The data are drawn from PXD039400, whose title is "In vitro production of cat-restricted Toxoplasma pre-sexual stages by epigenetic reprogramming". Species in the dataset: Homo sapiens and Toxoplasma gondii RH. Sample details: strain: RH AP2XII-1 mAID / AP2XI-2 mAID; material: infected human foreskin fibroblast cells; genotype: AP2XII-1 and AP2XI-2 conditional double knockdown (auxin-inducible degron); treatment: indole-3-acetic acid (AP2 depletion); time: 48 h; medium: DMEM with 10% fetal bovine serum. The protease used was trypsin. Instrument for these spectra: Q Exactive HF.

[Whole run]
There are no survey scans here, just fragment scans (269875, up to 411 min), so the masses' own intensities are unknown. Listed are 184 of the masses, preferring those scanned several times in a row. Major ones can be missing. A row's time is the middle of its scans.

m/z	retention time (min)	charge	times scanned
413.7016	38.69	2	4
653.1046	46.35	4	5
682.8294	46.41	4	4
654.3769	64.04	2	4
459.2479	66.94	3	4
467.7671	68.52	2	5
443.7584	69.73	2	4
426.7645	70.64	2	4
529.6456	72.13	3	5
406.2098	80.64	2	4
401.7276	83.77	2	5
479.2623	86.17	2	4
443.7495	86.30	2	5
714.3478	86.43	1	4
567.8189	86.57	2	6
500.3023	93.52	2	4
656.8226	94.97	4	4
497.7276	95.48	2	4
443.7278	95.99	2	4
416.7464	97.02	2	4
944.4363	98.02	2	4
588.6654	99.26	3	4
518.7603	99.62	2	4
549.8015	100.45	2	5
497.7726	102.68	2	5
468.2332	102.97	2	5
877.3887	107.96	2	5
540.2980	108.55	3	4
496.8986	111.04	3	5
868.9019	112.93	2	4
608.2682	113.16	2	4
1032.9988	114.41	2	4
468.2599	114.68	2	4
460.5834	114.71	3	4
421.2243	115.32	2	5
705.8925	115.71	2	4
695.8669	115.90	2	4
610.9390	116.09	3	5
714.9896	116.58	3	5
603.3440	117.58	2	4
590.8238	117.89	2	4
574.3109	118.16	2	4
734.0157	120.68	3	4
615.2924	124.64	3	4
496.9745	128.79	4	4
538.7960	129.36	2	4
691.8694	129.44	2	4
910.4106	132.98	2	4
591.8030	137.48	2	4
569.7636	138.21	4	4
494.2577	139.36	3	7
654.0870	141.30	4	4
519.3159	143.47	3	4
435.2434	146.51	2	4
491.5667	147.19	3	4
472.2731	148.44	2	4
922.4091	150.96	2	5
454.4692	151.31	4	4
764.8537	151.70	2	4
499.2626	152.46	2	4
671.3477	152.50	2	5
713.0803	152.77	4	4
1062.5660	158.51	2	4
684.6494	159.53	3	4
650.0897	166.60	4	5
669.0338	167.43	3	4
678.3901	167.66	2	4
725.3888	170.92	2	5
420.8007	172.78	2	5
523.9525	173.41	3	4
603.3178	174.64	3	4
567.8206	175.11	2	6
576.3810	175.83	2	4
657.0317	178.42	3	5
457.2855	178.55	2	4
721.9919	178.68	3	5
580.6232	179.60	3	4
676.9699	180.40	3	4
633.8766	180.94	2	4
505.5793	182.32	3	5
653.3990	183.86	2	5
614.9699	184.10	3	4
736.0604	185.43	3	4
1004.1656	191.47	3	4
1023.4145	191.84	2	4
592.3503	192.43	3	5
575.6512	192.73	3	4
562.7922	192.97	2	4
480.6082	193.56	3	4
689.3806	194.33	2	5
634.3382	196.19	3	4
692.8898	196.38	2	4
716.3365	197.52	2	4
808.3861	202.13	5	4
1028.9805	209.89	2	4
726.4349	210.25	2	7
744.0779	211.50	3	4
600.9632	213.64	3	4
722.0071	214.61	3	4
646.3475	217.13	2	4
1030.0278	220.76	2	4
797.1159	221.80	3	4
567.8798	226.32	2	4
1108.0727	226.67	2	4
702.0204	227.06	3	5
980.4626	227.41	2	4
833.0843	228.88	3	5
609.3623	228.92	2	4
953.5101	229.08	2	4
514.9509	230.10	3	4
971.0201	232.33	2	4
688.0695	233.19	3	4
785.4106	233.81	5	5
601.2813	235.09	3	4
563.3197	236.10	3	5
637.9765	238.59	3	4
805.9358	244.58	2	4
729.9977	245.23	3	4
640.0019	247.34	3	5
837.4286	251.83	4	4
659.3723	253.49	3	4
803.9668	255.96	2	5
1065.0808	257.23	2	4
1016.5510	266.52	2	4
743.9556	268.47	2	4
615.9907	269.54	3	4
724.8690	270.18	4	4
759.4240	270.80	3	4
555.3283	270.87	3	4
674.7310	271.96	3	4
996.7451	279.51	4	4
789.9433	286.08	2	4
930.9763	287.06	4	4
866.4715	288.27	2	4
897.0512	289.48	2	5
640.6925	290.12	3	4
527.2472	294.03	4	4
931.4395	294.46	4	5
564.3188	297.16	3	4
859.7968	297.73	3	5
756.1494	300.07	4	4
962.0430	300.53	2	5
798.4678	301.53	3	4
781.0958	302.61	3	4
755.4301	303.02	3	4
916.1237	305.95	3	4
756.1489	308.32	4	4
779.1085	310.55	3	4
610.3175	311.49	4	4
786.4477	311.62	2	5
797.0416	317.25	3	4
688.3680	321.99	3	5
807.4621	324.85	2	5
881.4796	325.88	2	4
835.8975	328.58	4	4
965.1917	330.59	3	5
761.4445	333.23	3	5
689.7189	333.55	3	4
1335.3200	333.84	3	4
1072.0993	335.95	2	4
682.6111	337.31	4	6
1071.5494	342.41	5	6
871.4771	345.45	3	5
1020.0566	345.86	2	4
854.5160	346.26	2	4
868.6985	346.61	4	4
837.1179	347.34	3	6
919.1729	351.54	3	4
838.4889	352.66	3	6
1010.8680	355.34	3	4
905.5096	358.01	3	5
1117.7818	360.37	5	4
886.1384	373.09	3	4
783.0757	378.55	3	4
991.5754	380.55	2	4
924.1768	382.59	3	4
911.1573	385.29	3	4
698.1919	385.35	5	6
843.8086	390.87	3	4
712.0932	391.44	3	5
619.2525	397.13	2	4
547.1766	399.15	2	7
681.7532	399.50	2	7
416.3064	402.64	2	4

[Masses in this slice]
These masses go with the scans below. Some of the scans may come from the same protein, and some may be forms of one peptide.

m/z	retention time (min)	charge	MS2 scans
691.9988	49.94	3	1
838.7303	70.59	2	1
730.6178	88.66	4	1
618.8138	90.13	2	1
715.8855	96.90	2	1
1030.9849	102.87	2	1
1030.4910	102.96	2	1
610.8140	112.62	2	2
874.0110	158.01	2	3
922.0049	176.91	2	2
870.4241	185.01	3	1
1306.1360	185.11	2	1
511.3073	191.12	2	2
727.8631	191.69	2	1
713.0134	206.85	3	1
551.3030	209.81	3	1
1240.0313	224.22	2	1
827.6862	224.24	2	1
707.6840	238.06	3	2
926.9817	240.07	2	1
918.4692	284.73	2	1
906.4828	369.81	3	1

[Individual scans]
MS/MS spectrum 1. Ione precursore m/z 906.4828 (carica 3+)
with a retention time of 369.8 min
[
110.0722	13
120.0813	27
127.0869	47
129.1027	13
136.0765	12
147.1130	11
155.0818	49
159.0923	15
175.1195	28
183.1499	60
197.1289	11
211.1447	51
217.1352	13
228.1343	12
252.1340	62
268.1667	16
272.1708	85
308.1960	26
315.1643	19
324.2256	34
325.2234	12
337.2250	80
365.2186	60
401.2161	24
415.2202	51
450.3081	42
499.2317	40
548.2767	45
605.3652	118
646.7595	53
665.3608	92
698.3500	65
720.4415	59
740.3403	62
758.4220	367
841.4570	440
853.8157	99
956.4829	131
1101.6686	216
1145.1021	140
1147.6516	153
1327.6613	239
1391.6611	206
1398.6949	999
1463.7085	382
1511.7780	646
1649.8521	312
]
Top hit: GPPIILEATLHLAEIEDM[+15.9949]PLFEPR
Match probability: 0.90
Could also be: none
Peak annotations: y12-CH4SO at 1398.69 | y13-CH4SO at 1511.78 | y7-CH4SO at 841.46 | y6 at 758.42 | y11-CH4SO at 1327.66 | y11 at 1391.66 | y8-CH4SO at 956.48 | y2 at 272.17 | a4 at 337.23 | b3 at 252.13 | b4 at 365.22 | b7 at 720.44 | b2 at 155.08 | a2 at 127.09 | y4 at 548.28 | y1 at 175.12 | imm F at 120.08 | y3 at 401.22 | imm H at 110.07

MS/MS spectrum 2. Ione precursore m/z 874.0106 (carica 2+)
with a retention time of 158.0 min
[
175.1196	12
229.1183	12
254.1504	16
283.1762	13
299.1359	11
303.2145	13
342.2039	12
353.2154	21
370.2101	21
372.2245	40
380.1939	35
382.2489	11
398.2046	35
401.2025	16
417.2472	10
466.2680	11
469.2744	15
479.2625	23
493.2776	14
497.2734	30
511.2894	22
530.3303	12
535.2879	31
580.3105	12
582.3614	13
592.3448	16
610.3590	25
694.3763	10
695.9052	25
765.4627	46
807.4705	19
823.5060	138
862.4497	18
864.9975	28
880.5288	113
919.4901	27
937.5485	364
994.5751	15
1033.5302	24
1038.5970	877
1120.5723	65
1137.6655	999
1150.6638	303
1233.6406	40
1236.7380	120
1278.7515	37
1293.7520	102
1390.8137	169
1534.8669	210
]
Top hit: VISGPGVVTGGPPVLLER
Match probability: 0.99
Could also be: none
Peak annotations: y11 at 1137.67 | y10 at 1038.60 | y9 at 937.55 | y16 at 1534.87 | y14 at 1390.81 | y7 at 823.51 | y12 at 1236.74 | y8 at 880.53 | y13 at 1293.75 | p-H2O²⁺ at 865.00 | b7 at 610.36 | y14²⁺ at 695.91 | b6 at 511.29 | b7-H2O at 592.34 | internal-PGV at 254.15 | y9²⁺ at 469.27 | b6-H2O at 493.28 | a7 at 582.36 | y4 at 530.33 | y1 at 175.12 | internal-SGPG at 299.14 | y3 at 417.25
Probably mixed in: ITADLLSNGIDVYPQK, 2+, precursor 873.97. Ions: y3 at 372.22 | b4 at 401.20 | y4 at 535.29 | y8 at 919.49 | y9 at 1033.53 | y10 at 1120.57

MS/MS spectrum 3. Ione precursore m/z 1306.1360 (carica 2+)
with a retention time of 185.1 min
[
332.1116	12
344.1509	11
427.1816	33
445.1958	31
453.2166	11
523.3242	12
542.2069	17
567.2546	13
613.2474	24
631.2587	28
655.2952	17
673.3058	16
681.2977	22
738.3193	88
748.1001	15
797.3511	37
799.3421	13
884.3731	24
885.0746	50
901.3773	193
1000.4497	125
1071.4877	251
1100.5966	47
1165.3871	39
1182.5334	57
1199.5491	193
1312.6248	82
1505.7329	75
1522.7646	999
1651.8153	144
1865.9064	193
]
Top hit: IDDTIDASQQPLLQAVYGNNYDR via the M+2 peak
Match probability: 0.95
Could also be: none
Peak annotations: y13 at 1522.76 | y9 at 1071.49 | y7 at 901.38 | y10 at 1199.55 | y16 at 1865.91 | y8 at 1000.45 | y6 at 738.32 | y11 at 1312.62 | y13-NH3 at 1505.73 | y10-NH3 at 1182.53 | b4-H2O at 427.18 | b4 at 445.20 | y5 at 681.30 | b6-H2O at 655.30 | b6 at 673.31 | y4 at 567.25 | internal-DDT at 332.11 | internal-PLLQA at 523.32 | y3 at 453.22 | b3 at 344.15

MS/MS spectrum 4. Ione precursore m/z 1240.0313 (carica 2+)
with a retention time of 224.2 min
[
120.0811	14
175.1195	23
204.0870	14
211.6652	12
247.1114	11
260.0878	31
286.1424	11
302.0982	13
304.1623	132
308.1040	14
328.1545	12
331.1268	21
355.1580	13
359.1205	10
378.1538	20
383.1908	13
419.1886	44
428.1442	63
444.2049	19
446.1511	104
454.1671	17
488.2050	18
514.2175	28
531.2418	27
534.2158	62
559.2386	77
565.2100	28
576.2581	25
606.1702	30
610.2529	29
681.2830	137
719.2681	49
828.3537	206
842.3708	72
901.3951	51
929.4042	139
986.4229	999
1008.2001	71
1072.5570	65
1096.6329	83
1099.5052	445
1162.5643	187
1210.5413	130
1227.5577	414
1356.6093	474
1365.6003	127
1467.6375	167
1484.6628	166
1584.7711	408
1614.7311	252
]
Top hit: SGDADLC[+57.0215]FEQEQLGTFFDDER
Match probability: 0.99
Could also be: none
Peak annotations: y8 at 986.42 | y11 at 1356.61 | y9 at 1099.51 | y10 at 1227.56 | y6 at 828.35 | y12-NH3 at 1467.64 | y12 at 1484.66 | y7 at 929.40 | y5 at 681.28 | y2 at 304.16 | y10-NH3 at 1210.54 | b5 at 446.15 | b6 at 559.24 | b5-H2O at 428.14 | y4 at 534.22 | b7 at 719.27 | y3 at 419.19 | b3 at 260.09 | internal-C[+57.0215]FEQ at 565.21 | a6 at 531.24 | y1 at 175.12 | b4 at 331.13 | internal-C[+57.0215]F at 308.10 | imm F at 120.08 | internal-DAD at 302.10 | internal-GDAD at 359.12

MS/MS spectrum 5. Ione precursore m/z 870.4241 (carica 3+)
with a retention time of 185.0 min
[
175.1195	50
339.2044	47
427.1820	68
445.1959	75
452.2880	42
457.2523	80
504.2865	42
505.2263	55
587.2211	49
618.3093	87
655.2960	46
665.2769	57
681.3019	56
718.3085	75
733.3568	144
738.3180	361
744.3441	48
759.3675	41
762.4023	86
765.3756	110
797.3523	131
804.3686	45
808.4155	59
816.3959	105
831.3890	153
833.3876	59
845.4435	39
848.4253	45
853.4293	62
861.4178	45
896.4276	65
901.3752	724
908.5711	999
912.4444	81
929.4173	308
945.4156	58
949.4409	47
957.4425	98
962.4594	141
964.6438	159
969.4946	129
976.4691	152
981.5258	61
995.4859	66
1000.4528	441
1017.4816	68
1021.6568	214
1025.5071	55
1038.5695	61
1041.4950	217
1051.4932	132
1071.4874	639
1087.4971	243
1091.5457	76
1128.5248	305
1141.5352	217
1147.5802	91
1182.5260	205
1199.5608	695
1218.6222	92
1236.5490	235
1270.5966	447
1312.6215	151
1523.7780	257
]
Top hit: IDDTIDASQQPLLQAVYGNNYDR
Match probability: 0.99
Could also be: none
Peak annotations: y7 at 901.38 | y10 at 1199.56 | y9 at 1071.49 | y8 at 1000.45 | y6 at 738.32 | b10 at 1087.50 | y10-NH3 at 1182.53 | b8 at 831.39 | y11 at 1312.62 | b4 at 445.20 | y18-H2O²⁺ at 1017.48 | b4-H2O at 427.18 | y5 at 681.30 | y1 at 175.12 | b7 at 744.34 | internal-QPL at 339.20 | b6-H2O at 655.30 | internal-QPLL at 452.29

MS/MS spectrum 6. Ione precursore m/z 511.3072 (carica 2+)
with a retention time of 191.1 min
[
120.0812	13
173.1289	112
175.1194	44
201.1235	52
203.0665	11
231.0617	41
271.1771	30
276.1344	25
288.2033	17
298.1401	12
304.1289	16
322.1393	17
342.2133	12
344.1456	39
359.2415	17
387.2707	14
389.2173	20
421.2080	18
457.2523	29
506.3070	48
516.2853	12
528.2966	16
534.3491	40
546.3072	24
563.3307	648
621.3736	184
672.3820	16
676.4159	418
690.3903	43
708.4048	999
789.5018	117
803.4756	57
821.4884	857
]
Top hit: SLISSFVLR
Match probability: 0.99
Could also be: none
Peak annotations: y6 at 708.40 | y7 at 821.49 | y5 at 621.37 | a2 at 173.13 | y7-H2O at 803.48 | b2 at 201.12 | y1 at 175.12 | y6-H2O at 690.39 | y2-NH3 at 271.18 | internal-SSFV at 421.21 | internal-SSF at 322.14 | y2 at 288.20 | internal-SSF-H2O at 304.13 | y3 at 387.27 | imm F at 120.08
Probably mixed in: DDLLGFALR, 2+, precursor 510.28. Ions: b2 at 231.06 | b3 at 344.15 | y3 at 359.24 | y4 at 506.31 | y5 at 563.33 | y6 at 676.42 | y7 at 789.50

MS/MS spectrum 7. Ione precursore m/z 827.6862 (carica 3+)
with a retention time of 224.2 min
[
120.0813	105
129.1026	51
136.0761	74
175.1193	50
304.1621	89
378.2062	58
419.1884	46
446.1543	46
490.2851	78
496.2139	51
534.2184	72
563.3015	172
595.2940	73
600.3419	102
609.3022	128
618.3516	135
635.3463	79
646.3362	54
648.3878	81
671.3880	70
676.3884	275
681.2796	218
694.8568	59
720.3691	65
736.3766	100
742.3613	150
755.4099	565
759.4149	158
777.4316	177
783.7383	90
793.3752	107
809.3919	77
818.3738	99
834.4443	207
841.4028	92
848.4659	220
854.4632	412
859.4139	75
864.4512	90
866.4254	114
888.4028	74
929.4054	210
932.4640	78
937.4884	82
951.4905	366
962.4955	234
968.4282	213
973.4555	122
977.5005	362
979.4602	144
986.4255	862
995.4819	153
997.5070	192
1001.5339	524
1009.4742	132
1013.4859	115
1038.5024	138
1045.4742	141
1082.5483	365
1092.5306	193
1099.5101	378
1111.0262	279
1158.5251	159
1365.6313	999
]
Top hit: SGDADLC[+57.0215]FEQEQLGTFFDDER via the M+2 peak
Match probability: 0.85
Could also be: none
Peak annotations: y8 at 986.43 | y9 at 1099.51 | y5 at 681.28 | y7 at 929.41 | imm F at 120.08 | y2 at 304.16 | y4 at 534.22 | y1 at 175.12 | b5 at 446.15 | y3 at 419.19

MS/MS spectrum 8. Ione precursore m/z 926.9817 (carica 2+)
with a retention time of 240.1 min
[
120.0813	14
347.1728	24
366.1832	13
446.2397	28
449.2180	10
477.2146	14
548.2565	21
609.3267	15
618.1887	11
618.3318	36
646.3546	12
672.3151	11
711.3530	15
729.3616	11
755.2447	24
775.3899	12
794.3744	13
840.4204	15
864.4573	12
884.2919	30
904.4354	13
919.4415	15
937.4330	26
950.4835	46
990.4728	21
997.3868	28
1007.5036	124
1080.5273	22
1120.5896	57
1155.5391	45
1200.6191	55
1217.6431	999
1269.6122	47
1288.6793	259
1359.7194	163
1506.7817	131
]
Top hit: QAFFAAPLGGFQGPAFAR
Match probability: 0.90
Could also be: none
Peak annotations: y12 at 1217.64 | y13 at 1288.68 | y14 at 1359.72 | y15 at 1506.78 | y10 at 1007.50 | y11 at 1120.59 | y12-NH3 at 1200.62 | y9 at 950.48 | y6 at 618.33 | b3 at 347.17 | y10-NH3 at 990.47 | b5-NH3 at 548.26 | y12²⁺ at 609.33 | b4-NH3 at 477.21 | imm F at 120.08 | internal-AFF at 366.18 | y7-NH3 at 729.36

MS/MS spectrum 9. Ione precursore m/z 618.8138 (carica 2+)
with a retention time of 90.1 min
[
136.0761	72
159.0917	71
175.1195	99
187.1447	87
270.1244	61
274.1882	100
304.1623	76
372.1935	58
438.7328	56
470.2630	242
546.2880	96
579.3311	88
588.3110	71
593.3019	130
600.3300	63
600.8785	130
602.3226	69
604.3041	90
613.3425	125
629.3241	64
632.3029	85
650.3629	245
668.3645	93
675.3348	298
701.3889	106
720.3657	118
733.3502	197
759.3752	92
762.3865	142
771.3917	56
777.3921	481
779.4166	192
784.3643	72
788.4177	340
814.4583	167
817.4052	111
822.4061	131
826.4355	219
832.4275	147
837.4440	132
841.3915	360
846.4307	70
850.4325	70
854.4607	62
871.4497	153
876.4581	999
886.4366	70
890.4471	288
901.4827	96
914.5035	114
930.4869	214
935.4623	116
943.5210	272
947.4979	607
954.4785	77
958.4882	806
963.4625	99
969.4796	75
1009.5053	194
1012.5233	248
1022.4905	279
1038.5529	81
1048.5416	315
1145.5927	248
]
Top hit: TLSM[+15.9949]IEEEIR
Match probability: 0.90
Could also be: none
Peak annotations: y8-CH4SO at 958.49 | y6 at 788.42 | y5 at 675.33 | y8 at 1022.49 | y7 at 935.46 | y1 at 175.12 | y4 at 546.29 | a2 at 187.14 | y6-NH3 at 771.39

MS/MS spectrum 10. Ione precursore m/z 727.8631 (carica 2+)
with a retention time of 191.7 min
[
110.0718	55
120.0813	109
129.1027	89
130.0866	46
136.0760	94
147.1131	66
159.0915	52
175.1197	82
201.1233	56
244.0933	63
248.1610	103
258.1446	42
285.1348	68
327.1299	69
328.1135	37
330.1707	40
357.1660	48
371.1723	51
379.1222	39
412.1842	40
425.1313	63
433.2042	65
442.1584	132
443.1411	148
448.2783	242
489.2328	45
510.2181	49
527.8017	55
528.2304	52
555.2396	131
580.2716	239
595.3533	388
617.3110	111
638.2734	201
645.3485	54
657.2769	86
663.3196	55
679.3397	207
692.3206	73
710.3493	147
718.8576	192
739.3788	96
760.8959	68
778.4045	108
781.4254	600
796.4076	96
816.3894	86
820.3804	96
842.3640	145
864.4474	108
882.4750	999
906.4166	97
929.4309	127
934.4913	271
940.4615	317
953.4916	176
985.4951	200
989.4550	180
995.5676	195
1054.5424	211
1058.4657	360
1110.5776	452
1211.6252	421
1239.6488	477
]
Top hit: QDTDLTWFSLTK
Match probability: 0.99
Could also be: none
Peak annotations: y7 at 882.48 | y6 at 781.43 | y9 at 1110.58 | y10 at 1211.63 | y5 at 595.35 | y4 at 448.28 | y8 at 995.57 | p-H2O²⁺ at 718.86 | b4-NH3 at 443.14 | b7-H2O at 842.36 | b4-H2O at 442.16 | b5-H2O at 555.24 | imm F at 120.08 | y2 at 248.16 | y1-H2O at 129.10 | b6-NH3 at 657.28 | b3-H2O at 327.13 | y1 at 147.11 | b2 at 244.09 | internal-SL at 201.12 | imm W at 159.09 | y1-NH3 at 130.09 | b3-NH3 at 328.11

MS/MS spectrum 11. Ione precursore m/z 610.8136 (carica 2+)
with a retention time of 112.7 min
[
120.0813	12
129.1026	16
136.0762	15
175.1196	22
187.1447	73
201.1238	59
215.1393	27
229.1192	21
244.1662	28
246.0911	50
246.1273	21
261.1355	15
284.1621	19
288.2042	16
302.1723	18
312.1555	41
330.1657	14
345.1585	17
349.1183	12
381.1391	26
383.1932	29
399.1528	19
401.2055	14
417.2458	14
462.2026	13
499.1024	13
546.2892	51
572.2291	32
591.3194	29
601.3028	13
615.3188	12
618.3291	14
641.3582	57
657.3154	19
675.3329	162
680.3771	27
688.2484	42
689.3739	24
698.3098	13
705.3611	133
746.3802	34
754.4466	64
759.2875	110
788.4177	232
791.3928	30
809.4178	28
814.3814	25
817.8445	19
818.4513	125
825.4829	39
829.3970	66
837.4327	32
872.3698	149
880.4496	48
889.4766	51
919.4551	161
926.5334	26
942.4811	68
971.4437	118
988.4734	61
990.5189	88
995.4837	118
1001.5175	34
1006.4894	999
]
Against scan 9, this peptide measures about 16.00 Da lighter. The peaks in common include scan 9's y1 and y6. Shifted by that mass: scan 9's y7 to 919.46, y8 to 1006.49.
Top hit: TLSMIEEEIR
Match probability: 0.99
Could also be: none
Peak annotations: y8 at 1006.49 | y6 at 788.42 | b6 at 675.33 | y7 at 919.46 | a2 at 187.14 | y8-H2O at 988.47 | internal-LS at 201.12 | b5 at 546.29 | b2 at 215.14 | y1 at 175.12 | b3-H2O at 284.16 | b3 at 302.17 | y2 at 288.20 | y3 at 417.25
Probably mixed in: DLTALSNM[+15.9949]LPK, 2+, precursor 609.82. Ions: b2 at 229.12 | y2 at 244.17 | b3 at 330.17 | b4 at 401.21 | y5 at 618.33 | y6 at 705.36 | y7 at 818.45 | y8 at 889.48

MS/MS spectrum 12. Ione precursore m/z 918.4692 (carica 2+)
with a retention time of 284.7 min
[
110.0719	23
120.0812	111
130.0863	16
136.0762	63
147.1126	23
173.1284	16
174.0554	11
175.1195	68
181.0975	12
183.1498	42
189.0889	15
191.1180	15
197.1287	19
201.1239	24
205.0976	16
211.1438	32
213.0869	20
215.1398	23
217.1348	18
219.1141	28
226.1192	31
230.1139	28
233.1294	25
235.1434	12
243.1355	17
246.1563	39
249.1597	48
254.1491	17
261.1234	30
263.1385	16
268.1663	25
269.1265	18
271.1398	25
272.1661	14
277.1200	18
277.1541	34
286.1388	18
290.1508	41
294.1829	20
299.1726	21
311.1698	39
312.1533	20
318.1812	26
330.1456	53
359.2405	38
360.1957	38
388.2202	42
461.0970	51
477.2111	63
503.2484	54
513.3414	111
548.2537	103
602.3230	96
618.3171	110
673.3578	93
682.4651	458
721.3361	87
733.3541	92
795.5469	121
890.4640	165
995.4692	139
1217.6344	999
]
Top hit: [-17.0265]-QAFFAAPLGGFQGPAFAR
Match probability: 0.90
Could also be: none
Peak annotations: y12 at 1217.63 | imm F at 120.08 | b5 at 548.25 | y1 at 175.12 | b4 at 477.21 | b3 at 330.15 | internal-FAA at 290.15 | y2 at 246.16 | internal-GPA at 226.12 | internal-PLG at 268.17

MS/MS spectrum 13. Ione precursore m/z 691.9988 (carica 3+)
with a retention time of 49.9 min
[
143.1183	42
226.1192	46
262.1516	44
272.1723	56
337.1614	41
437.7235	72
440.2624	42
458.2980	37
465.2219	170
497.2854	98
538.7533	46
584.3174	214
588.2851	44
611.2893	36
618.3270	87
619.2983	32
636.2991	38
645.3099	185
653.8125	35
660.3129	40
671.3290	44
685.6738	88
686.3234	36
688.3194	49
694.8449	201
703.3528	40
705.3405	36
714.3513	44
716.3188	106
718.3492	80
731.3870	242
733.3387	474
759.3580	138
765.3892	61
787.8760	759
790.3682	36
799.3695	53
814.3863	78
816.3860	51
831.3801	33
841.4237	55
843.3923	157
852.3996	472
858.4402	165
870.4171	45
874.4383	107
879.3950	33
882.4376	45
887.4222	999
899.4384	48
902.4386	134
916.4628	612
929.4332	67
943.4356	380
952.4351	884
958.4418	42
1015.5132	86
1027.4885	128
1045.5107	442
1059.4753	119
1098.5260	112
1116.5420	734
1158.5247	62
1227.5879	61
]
Top hit: GAHAQPGNPQAEGQFSGPAPR
Match probability: 0.99
Could also be: none
Peak annotations: y11 at 1116.54 | y9 at 916.46 | b8 at 733.34 | y10 at 1045.51 | y7 at 731.39 | y6 at 584.32 | b5 at 465.22 | y10-H2O at 1027.49 | y11-H2O at 1098.53 | b8-NH3 at 716.32 | y5 at 497.29 | b12 at 1158.52 | y12-NH3 at 1227.59 | y2 at 272.17 | y8-H2O at 841.42 | y9-NH3 at 899.44 | internal-GPA at 226.12 | y13²⁺ at 671.33 | y7-NH3 at 714.35 | y4 at 440.26 | b10 at 958.44 | b4 at 337.16 | p-NH3³⁺ at 686.32 | a8 at 705.34 | b7 at 619.30

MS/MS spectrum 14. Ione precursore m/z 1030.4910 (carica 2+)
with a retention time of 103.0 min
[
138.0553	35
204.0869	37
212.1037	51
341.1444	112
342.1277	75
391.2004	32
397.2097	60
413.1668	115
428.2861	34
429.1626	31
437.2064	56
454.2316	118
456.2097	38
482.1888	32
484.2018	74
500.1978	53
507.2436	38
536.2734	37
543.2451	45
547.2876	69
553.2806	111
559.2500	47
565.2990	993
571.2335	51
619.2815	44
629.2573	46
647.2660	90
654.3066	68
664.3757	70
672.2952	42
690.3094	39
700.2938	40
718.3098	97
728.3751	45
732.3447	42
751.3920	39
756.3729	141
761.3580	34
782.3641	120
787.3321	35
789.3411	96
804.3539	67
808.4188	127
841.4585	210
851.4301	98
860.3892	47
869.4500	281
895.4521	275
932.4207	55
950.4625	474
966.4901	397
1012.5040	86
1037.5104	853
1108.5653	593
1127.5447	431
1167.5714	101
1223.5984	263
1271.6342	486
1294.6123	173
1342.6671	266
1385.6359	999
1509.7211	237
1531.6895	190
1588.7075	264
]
Top hit: FASPDEAAYAAASGSVPASYK
Match probability: 0.99
Could also be: none
Peak annotations: y5 at 565.30 | y11 at 1037.51 | y12 at 1108.57 | y13 at 1271.63 | y10 at 966.49 | y9 at 895.45 | y14 at 1342.67 | y8 at 808.42 | internal-PDEA at 413.17 | b7 at 718.31 | b8 at 789.34 | b6 at 647.27 | internal-PDE at 342.13 | internal-PDEAA at 484.20 | y6 at 664.38 | y5-H2O at 547.29 | y3 at 397.21 | b6-H2O at 629.26 | b7-H2O at 700.29 | y7 at 751.39 | a7 at 690.31 | internal-SPDE at 429.16

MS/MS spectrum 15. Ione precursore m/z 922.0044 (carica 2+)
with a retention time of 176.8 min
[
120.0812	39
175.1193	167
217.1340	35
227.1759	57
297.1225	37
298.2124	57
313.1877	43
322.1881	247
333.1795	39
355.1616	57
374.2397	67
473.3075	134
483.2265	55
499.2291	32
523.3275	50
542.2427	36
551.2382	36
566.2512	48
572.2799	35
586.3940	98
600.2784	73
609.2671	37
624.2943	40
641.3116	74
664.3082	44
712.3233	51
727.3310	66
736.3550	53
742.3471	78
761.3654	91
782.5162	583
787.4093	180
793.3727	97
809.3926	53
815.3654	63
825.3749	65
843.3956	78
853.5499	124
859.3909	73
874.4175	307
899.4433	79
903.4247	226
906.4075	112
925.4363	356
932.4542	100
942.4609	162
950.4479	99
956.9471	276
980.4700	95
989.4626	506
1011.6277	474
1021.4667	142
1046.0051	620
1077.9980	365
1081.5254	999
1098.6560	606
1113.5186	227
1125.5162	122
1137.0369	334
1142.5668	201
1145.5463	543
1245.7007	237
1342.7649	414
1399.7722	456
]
Top hit: EVSGAGPFSGTAPVIVNLK
Match probability: 0.99
Could also be: none
Peak annotations: y11 at 1098.66 | y7 at 782.52 | y10 at 1011.63 | y14 at 1399.77 | y13 at 1342.76 | y12 at 1245.70 | y4 at 473.31 | y8 at 853.55 | y5 at 586.39 | y3 at 374.24 | b8-H2O at 727.33 | b4-H2O at 355.16 | b6-H2O at 483.23 | internal-PVIVN at 523.33 | imm F at 120.08

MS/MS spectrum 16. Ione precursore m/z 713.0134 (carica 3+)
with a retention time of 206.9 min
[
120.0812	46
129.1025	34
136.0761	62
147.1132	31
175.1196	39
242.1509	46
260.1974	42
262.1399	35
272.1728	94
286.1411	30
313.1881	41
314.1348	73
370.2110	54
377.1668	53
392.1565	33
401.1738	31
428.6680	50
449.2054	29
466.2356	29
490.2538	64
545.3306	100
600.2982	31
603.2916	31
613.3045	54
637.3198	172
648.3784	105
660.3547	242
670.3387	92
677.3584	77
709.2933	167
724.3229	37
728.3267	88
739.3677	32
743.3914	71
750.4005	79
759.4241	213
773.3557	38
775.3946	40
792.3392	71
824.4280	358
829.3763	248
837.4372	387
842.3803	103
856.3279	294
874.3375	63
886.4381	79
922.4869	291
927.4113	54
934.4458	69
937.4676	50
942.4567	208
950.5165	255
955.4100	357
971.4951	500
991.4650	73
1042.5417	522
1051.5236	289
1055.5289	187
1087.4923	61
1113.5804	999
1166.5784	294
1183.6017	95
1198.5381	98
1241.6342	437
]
Top hit: EAEPHYM[+15.9949]VLEYVDLGDLK
Match probability: 0.90
Could also be: none
Peak annotations: b8-H2O at 955.41 | b7-H2O at 856.33 | y8 at 922.49 | y9 at 1051.52 | y6 at 660.35 | y7 at 759.42 | b6-H2O at 709.29 | y5 at 545.33 | b7 at 874.34 | imm Y at 136.08 | b7-H2O²⁺ at 428.67 | y2 at 260.20 | y1-H2O at 129.10 | y1 at 147.11 | internal-DLG at 286.14

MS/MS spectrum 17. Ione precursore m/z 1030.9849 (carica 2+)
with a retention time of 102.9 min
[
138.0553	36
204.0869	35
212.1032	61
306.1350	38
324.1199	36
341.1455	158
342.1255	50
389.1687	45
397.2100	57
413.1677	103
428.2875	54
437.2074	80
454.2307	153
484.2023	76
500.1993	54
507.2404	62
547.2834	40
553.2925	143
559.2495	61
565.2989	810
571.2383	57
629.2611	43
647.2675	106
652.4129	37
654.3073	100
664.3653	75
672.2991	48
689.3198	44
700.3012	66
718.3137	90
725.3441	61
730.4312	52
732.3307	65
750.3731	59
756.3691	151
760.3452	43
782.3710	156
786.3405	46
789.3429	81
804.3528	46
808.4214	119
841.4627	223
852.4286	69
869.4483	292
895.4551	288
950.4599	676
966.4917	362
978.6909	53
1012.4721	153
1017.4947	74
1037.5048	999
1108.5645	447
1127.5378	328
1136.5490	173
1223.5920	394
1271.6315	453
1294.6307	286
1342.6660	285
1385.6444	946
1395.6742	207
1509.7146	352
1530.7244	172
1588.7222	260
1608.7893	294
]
Top hit: FASPDEAAYAAASGSVPASYK via the M+1 peak
Match probability: 0.99
Could also be: none
Peak annotations: y5 at 565.30 | y13 at 1271.63 | y12 at 1108.56 | y10 at 966.49 | y9 at 895.46 | y14 at 1342.67 | y8 at 808.42 | b6 at 647.27 | internal-PDEA at 413.17 | b8 at 789.34 | internal-PDEAA at 484.20 | y6 at 664.37 | b7-H2O at 700.30 | y3 at 397.21 | b6-H2O at 629.26 | y5-H2O at 547.28

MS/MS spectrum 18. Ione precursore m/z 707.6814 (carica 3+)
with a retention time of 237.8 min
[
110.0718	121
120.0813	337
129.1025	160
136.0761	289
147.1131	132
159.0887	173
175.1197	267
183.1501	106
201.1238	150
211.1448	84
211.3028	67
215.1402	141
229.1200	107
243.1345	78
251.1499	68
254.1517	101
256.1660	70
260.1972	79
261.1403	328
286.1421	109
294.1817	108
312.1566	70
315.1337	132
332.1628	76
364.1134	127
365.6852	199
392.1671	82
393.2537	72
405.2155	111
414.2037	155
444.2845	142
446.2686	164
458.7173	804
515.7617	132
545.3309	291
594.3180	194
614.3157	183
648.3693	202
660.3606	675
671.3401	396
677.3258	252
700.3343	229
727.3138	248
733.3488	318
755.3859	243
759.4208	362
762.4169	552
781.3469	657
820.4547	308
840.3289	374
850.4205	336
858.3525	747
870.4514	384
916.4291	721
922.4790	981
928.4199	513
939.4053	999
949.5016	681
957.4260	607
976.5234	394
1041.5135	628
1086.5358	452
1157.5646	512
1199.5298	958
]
Relative to scan 16, the neutral mass is about 16.00 Da lighter. Shared peaks include scan 16's y1, y2, y5, y6, y7 and y8. Shifted by that mass: scan 16's b7 to 858.35.
Top hit: EAEPHYMVLEYVDLGDLK
Match probability: 0.99
Could also be: none
Peak annotations: b8-H2O at 939.41 | y8 at 922.48 | b10 at 1199.53 | b7 at 858.35 | y6 at 660.36 | b8 at 957.43 | b7-H2O at 840.33 | y7 at 759.42 | y5 at 545.33 | imm Y at 136.08 | b6 at 727.31 | y1-H2O at 129.10 | y1 at 147.11 | imm H at 110.07 | internal-DLG at 286.14 | y2 at 260.20

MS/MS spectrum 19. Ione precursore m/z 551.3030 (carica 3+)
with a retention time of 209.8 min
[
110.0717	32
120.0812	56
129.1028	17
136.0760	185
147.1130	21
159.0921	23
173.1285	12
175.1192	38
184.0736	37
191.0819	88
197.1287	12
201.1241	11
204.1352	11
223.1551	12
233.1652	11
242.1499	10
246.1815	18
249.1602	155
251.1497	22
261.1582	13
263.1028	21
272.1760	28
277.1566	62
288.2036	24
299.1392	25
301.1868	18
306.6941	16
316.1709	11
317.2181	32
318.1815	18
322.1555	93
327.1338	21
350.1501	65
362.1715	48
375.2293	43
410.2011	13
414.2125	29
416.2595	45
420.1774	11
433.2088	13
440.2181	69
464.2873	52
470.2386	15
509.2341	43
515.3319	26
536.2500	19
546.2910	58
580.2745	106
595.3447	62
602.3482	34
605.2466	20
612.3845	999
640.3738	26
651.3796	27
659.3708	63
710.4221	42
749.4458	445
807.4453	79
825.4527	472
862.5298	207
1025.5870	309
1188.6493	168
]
Top hit: not identified

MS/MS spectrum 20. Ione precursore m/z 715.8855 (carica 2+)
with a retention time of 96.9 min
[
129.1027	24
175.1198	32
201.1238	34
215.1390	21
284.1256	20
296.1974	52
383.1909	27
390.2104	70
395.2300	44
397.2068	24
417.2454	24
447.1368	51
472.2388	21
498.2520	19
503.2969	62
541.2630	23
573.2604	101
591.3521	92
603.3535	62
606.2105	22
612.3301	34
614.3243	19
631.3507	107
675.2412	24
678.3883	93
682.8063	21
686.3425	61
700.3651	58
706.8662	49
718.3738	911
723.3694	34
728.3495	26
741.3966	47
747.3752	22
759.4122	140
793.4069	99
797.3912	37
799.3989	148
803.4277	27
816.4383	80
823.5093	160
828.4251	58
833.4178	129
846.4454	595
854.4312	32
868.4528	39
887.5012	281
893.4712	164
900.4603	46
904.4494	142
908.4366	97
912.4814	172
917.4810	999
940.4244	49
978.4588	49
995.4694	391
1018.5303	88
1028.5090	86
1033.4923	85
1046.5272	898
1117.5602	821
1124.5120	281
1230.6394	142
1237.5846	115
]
Top hit: LSLAEASQQLGSAR
Match probability: 0.99
Could also be: none
Peak annotations: y9 at 917.48 | y10 at 1046.53 | y11 at 1117.56 | y8 at 846.45 | y12 at 1230.64 | y7 at 759.41 | y6 at 631.35 | y10-H2O at 1028.51 | y4 at 390.21 | y5 at 503.30 | y8-H2O at 828.43 | b3-H2O at 296.20 | y7-H2O at 741.40 | y9-NH3 at 900.46 | b2 at 201.12 | y1 at 175.12 | y6-NH3 at 614.32

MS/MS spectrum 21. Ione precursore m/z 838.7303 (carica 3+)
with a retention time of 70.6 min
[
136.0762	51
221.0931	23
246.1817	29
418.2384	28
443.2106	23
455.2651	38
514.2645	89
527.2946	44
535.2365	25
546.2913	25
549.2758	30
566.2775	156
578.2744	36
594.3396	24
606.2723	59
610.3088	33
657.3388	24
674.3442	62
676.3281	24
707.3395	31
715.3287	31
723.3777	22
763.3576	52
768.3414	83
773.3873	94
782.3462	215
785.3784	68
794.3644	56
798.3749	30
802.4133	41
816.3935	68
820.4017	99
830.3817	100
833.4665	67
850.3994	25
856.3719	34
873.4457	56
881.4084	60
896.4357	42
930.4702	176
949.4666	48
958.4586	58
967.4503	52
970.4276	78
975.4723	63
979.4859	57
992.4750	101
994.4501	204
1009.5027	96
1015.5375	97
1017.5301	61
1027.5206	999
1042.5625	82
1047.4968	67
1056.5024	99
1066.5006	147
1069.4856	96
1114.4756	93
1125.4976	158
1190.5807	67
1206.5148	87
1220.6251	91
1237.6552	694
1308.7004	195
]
Top hit: YGSNSYYYAHAPLPGAQQQGDVK
Match probability: 0.99
Could also be: none
Peak annotations: y10 at 1027.52 | y12 at 1237.66 | y13 at 1308.70 | y9 at 930.47 | y10-H2O at 1009.50 | y12-NH3 at 1220.63 | y10²⁺ at 514.26 | y7-NH3 at 785.38 | y6 at 674.34 | y8 at 873.45 | imm Y at 136.08 | y7 at 802.41 | y2 at 246.18 | y5 at 546.29 | b2 at 221.09 | y14²⁺ at 723.38

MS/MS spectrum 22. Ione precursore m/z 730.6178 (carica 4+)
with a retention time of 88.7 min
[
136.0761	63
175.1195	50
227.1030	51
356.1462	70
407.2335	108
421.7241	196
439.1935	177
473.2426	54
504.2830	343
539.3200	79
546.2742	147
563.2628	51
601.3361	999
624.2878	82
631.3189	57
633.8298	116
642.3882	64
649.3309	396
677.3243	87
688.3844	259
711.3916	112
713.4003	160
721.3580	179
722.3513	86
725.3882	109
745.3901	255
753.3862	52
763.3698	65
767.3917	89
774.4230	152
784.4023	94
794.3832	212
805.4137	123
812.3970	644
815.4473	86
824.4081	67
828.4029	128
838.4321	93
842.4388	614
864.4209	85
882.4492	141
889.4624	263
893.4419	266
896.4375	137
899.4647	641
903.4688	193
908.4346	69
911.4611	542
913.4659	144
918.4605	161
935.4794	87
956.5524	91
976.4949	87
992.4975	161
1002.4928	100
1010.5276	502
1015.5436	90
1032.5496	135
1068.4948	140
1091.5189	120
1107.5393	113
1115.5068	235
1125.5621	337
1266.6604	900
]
Top hit: HTEAPLYVVDKPVPEESEGPGSPPPYK
Match probability: 0.99
Could also be: none
Peak annotations: y5 at 601.34 | b7 at 812.40 | y9 at 899.46 | y8 at 842.44 | b8 at 911.46 | b9 at 1010.53 | b6 at 649.33 | y4 at 504.28 | b10 at 1125.56 | b8-H2O at 893.44 | y7 at 745.39 | b7-H2O at 794.38 | y8²⁺ at 421.72 | b4 at 439.19 | y9-NH3 at 882.45 | b10-H2O at 1107.54 | b13²⁺ at 725.39 | y3 at 407.23 | b18-NH3²⁺ at 1002.49 | a7 at 784.40 | b15²⁺ at 838.43 | internal-PEE at 356.15 | imm Y at 136.08 | b17³⁺ at 631.32 | internal-PE at 227.10

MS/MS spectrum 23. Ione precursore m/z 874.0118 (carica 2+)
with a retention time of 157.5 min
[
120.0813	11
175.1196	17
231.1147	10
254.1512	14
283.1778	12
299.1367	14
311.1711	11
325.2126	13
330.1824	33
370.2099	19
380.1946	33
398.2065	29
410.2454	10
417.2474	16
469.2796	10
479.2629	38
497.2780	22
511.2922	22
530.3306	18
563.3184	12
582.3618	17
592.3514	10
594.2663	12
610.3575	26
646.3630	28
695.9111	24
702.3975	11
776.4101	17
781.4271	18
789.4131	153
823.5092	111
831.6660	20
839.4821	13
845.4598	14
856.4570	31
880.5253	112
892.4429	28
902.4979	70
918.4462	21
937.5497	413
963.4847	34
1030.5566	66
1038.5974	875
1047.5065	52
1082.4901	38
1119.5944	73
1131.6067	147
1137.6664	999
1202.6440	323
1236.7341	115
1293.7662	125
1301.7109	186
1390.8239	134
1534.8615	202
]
Same precursor as scan 2. Recurring here: scan 2's y9²⁺, y10, y11, y12, y13, y14, y14²⁺ and y16.
Top hit: VISGPGVVTGGPPVLLER
Match probability: 0.99
Could also be: none
Peak annotations: y11 at 1137.67 | y10 at 1038.60 | y9 at 937.55 | y16 at 1534.86 | y14 at 1390.82 | y13 at 1293.77 | y12 at 1236.73 | y8 at 880.53 | y7 at 823.51 | b7 at 610.36 | y14²⁺ at 695.91 | b6 at 511.29 | y4 at 530.33 | y1 at 175.12 | a7 at 582.36 | y3 at 417.25 | internal-PGV at 254.15 | internal-SGPG at 299.14 | internal-GPGV at 311.17 | b7-H2O at 592.35 | y9²⁺ at 469.28

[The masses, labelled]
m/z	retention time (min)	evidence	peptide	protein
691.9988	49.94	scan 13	GAHAQPGNPQAEGQFSGPAPR	Uncharacterized protein (A0A7J6KGF1)
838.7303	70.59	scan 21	YGSNSYYYAHAPLPGAQQQGDVK	CS domain protein (A0A0F7UNI8)
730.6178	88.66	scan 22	HTEAPLYVVDKPVPEESEGPGSPPPYK	PTK7
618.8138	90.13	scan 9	TLSM[+15.9949]IEEEIR	PALM2AKAP2
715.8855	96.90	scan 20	LSLAEASQQLGSAR	ER LUMEN PROTEIN RETAINING RECEPTOR (A0A125YHM9)
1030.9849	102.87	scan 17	FASPDEAAYAAASGSVPASYK via the M+1 peak	CS domain protein (A0A0F7UNI8)
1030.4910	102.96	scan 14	FASPDEAAYAAASGSVPASYK	CS domain protein (A0A0F7UNI8)
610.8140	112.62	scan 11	TLSMIEEEIR	PALM2AKAP2
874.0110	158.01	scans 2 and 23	VISGPGVVTGGPPVLLER	CS domain protein (A0A0F7UNI8)
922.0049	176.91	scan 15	EVSGAGPFSGTAPVIVNLK	Uncharacterized protein (A0A7J6KGF1)
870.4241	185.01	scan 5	IDDTIDASQQPLLQAVYGNNYDR	ER LUMEN PROTEIN RETAINING RECEPTOR (A0A125YHM9)
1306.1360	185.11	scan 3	IDDTIDASQQPLLQAVYGNNYDR via the M+2 peak	ER LUMEN PROTEIN RETAINING RECEPTOR (A0A125YHM9)
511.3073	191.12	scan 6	SLISSFVLR	ER LUMEN PROTEIN RETAINING RECEPTOR (A0A125YHM9)
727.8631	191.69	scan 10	QDTDLTWFSLTK	CS domain protein (A0A0F7UNI8)
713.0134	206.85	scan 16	EAEPHYM[+15.9949]VLEYVDLGDLK	PTK7
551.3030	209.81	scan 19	no label	-
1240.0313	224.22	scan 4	SGDADLC[+57.0215]FEQEQLGTFFDDER	CS domain protein (A0A0F7UNI8)
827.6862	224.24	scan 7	SGDADLC[+57.0215]FEQEQLGTFFDDER via the M+2 peak	CS domain protein (A0A0F7UNI8)
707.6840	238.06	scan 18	EAEPHYMVLEYVDLGDLK	PTK7
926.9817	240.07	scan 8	QAFFAAPLGGFQGPAFAR	Uncharacterized protein (A0A7J6KGF1)
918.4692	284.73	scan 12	[-17.0265]-QAFFAAPLGGFQGPAFAR	Uncharacterized protein (A0A7J6KGF1)
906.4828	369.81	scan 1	GPPIILEATLHLAEIEDM[+15.9949]PLFEPR	PTK7

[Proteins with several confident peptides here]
- Scans 1, 16, 18 and 22: 3 peptides of Inactive tyrosine-protein kinase 7 (PTK7, Q13308, Homo sapiens). These scans cover residues 308-331, 674-700 and 867-884 of its 1070 residues.
- Scans 2, 4, 7, 10, 14, 17, 21 and 23: 5 peptides of CS domain protein (BN1205_013930, A0A0F7UNI8, Toxoplasma gondii). These scans cover residues 54-94, 108-128, 157-177 and 221-232 of its 234 residues.
- Scans 3, 5, 6 and 20: 3 peptides of ER LUMEN PROTEIN RETAINING RECEPTOR (BN1205_013740, A0A125YHM9, Toxoplasma gondii). These scans cover residues 240-285 of its 400 residues.
- Scans 8, 12, 13 and 15: 3 peptides of Uncharacterized protein (TGRH88_006000, A0A7J6KGF1, Toxoplasma gondii). These scans cover residues 490-510, 734-752 and 863-880 of its 1172 residues.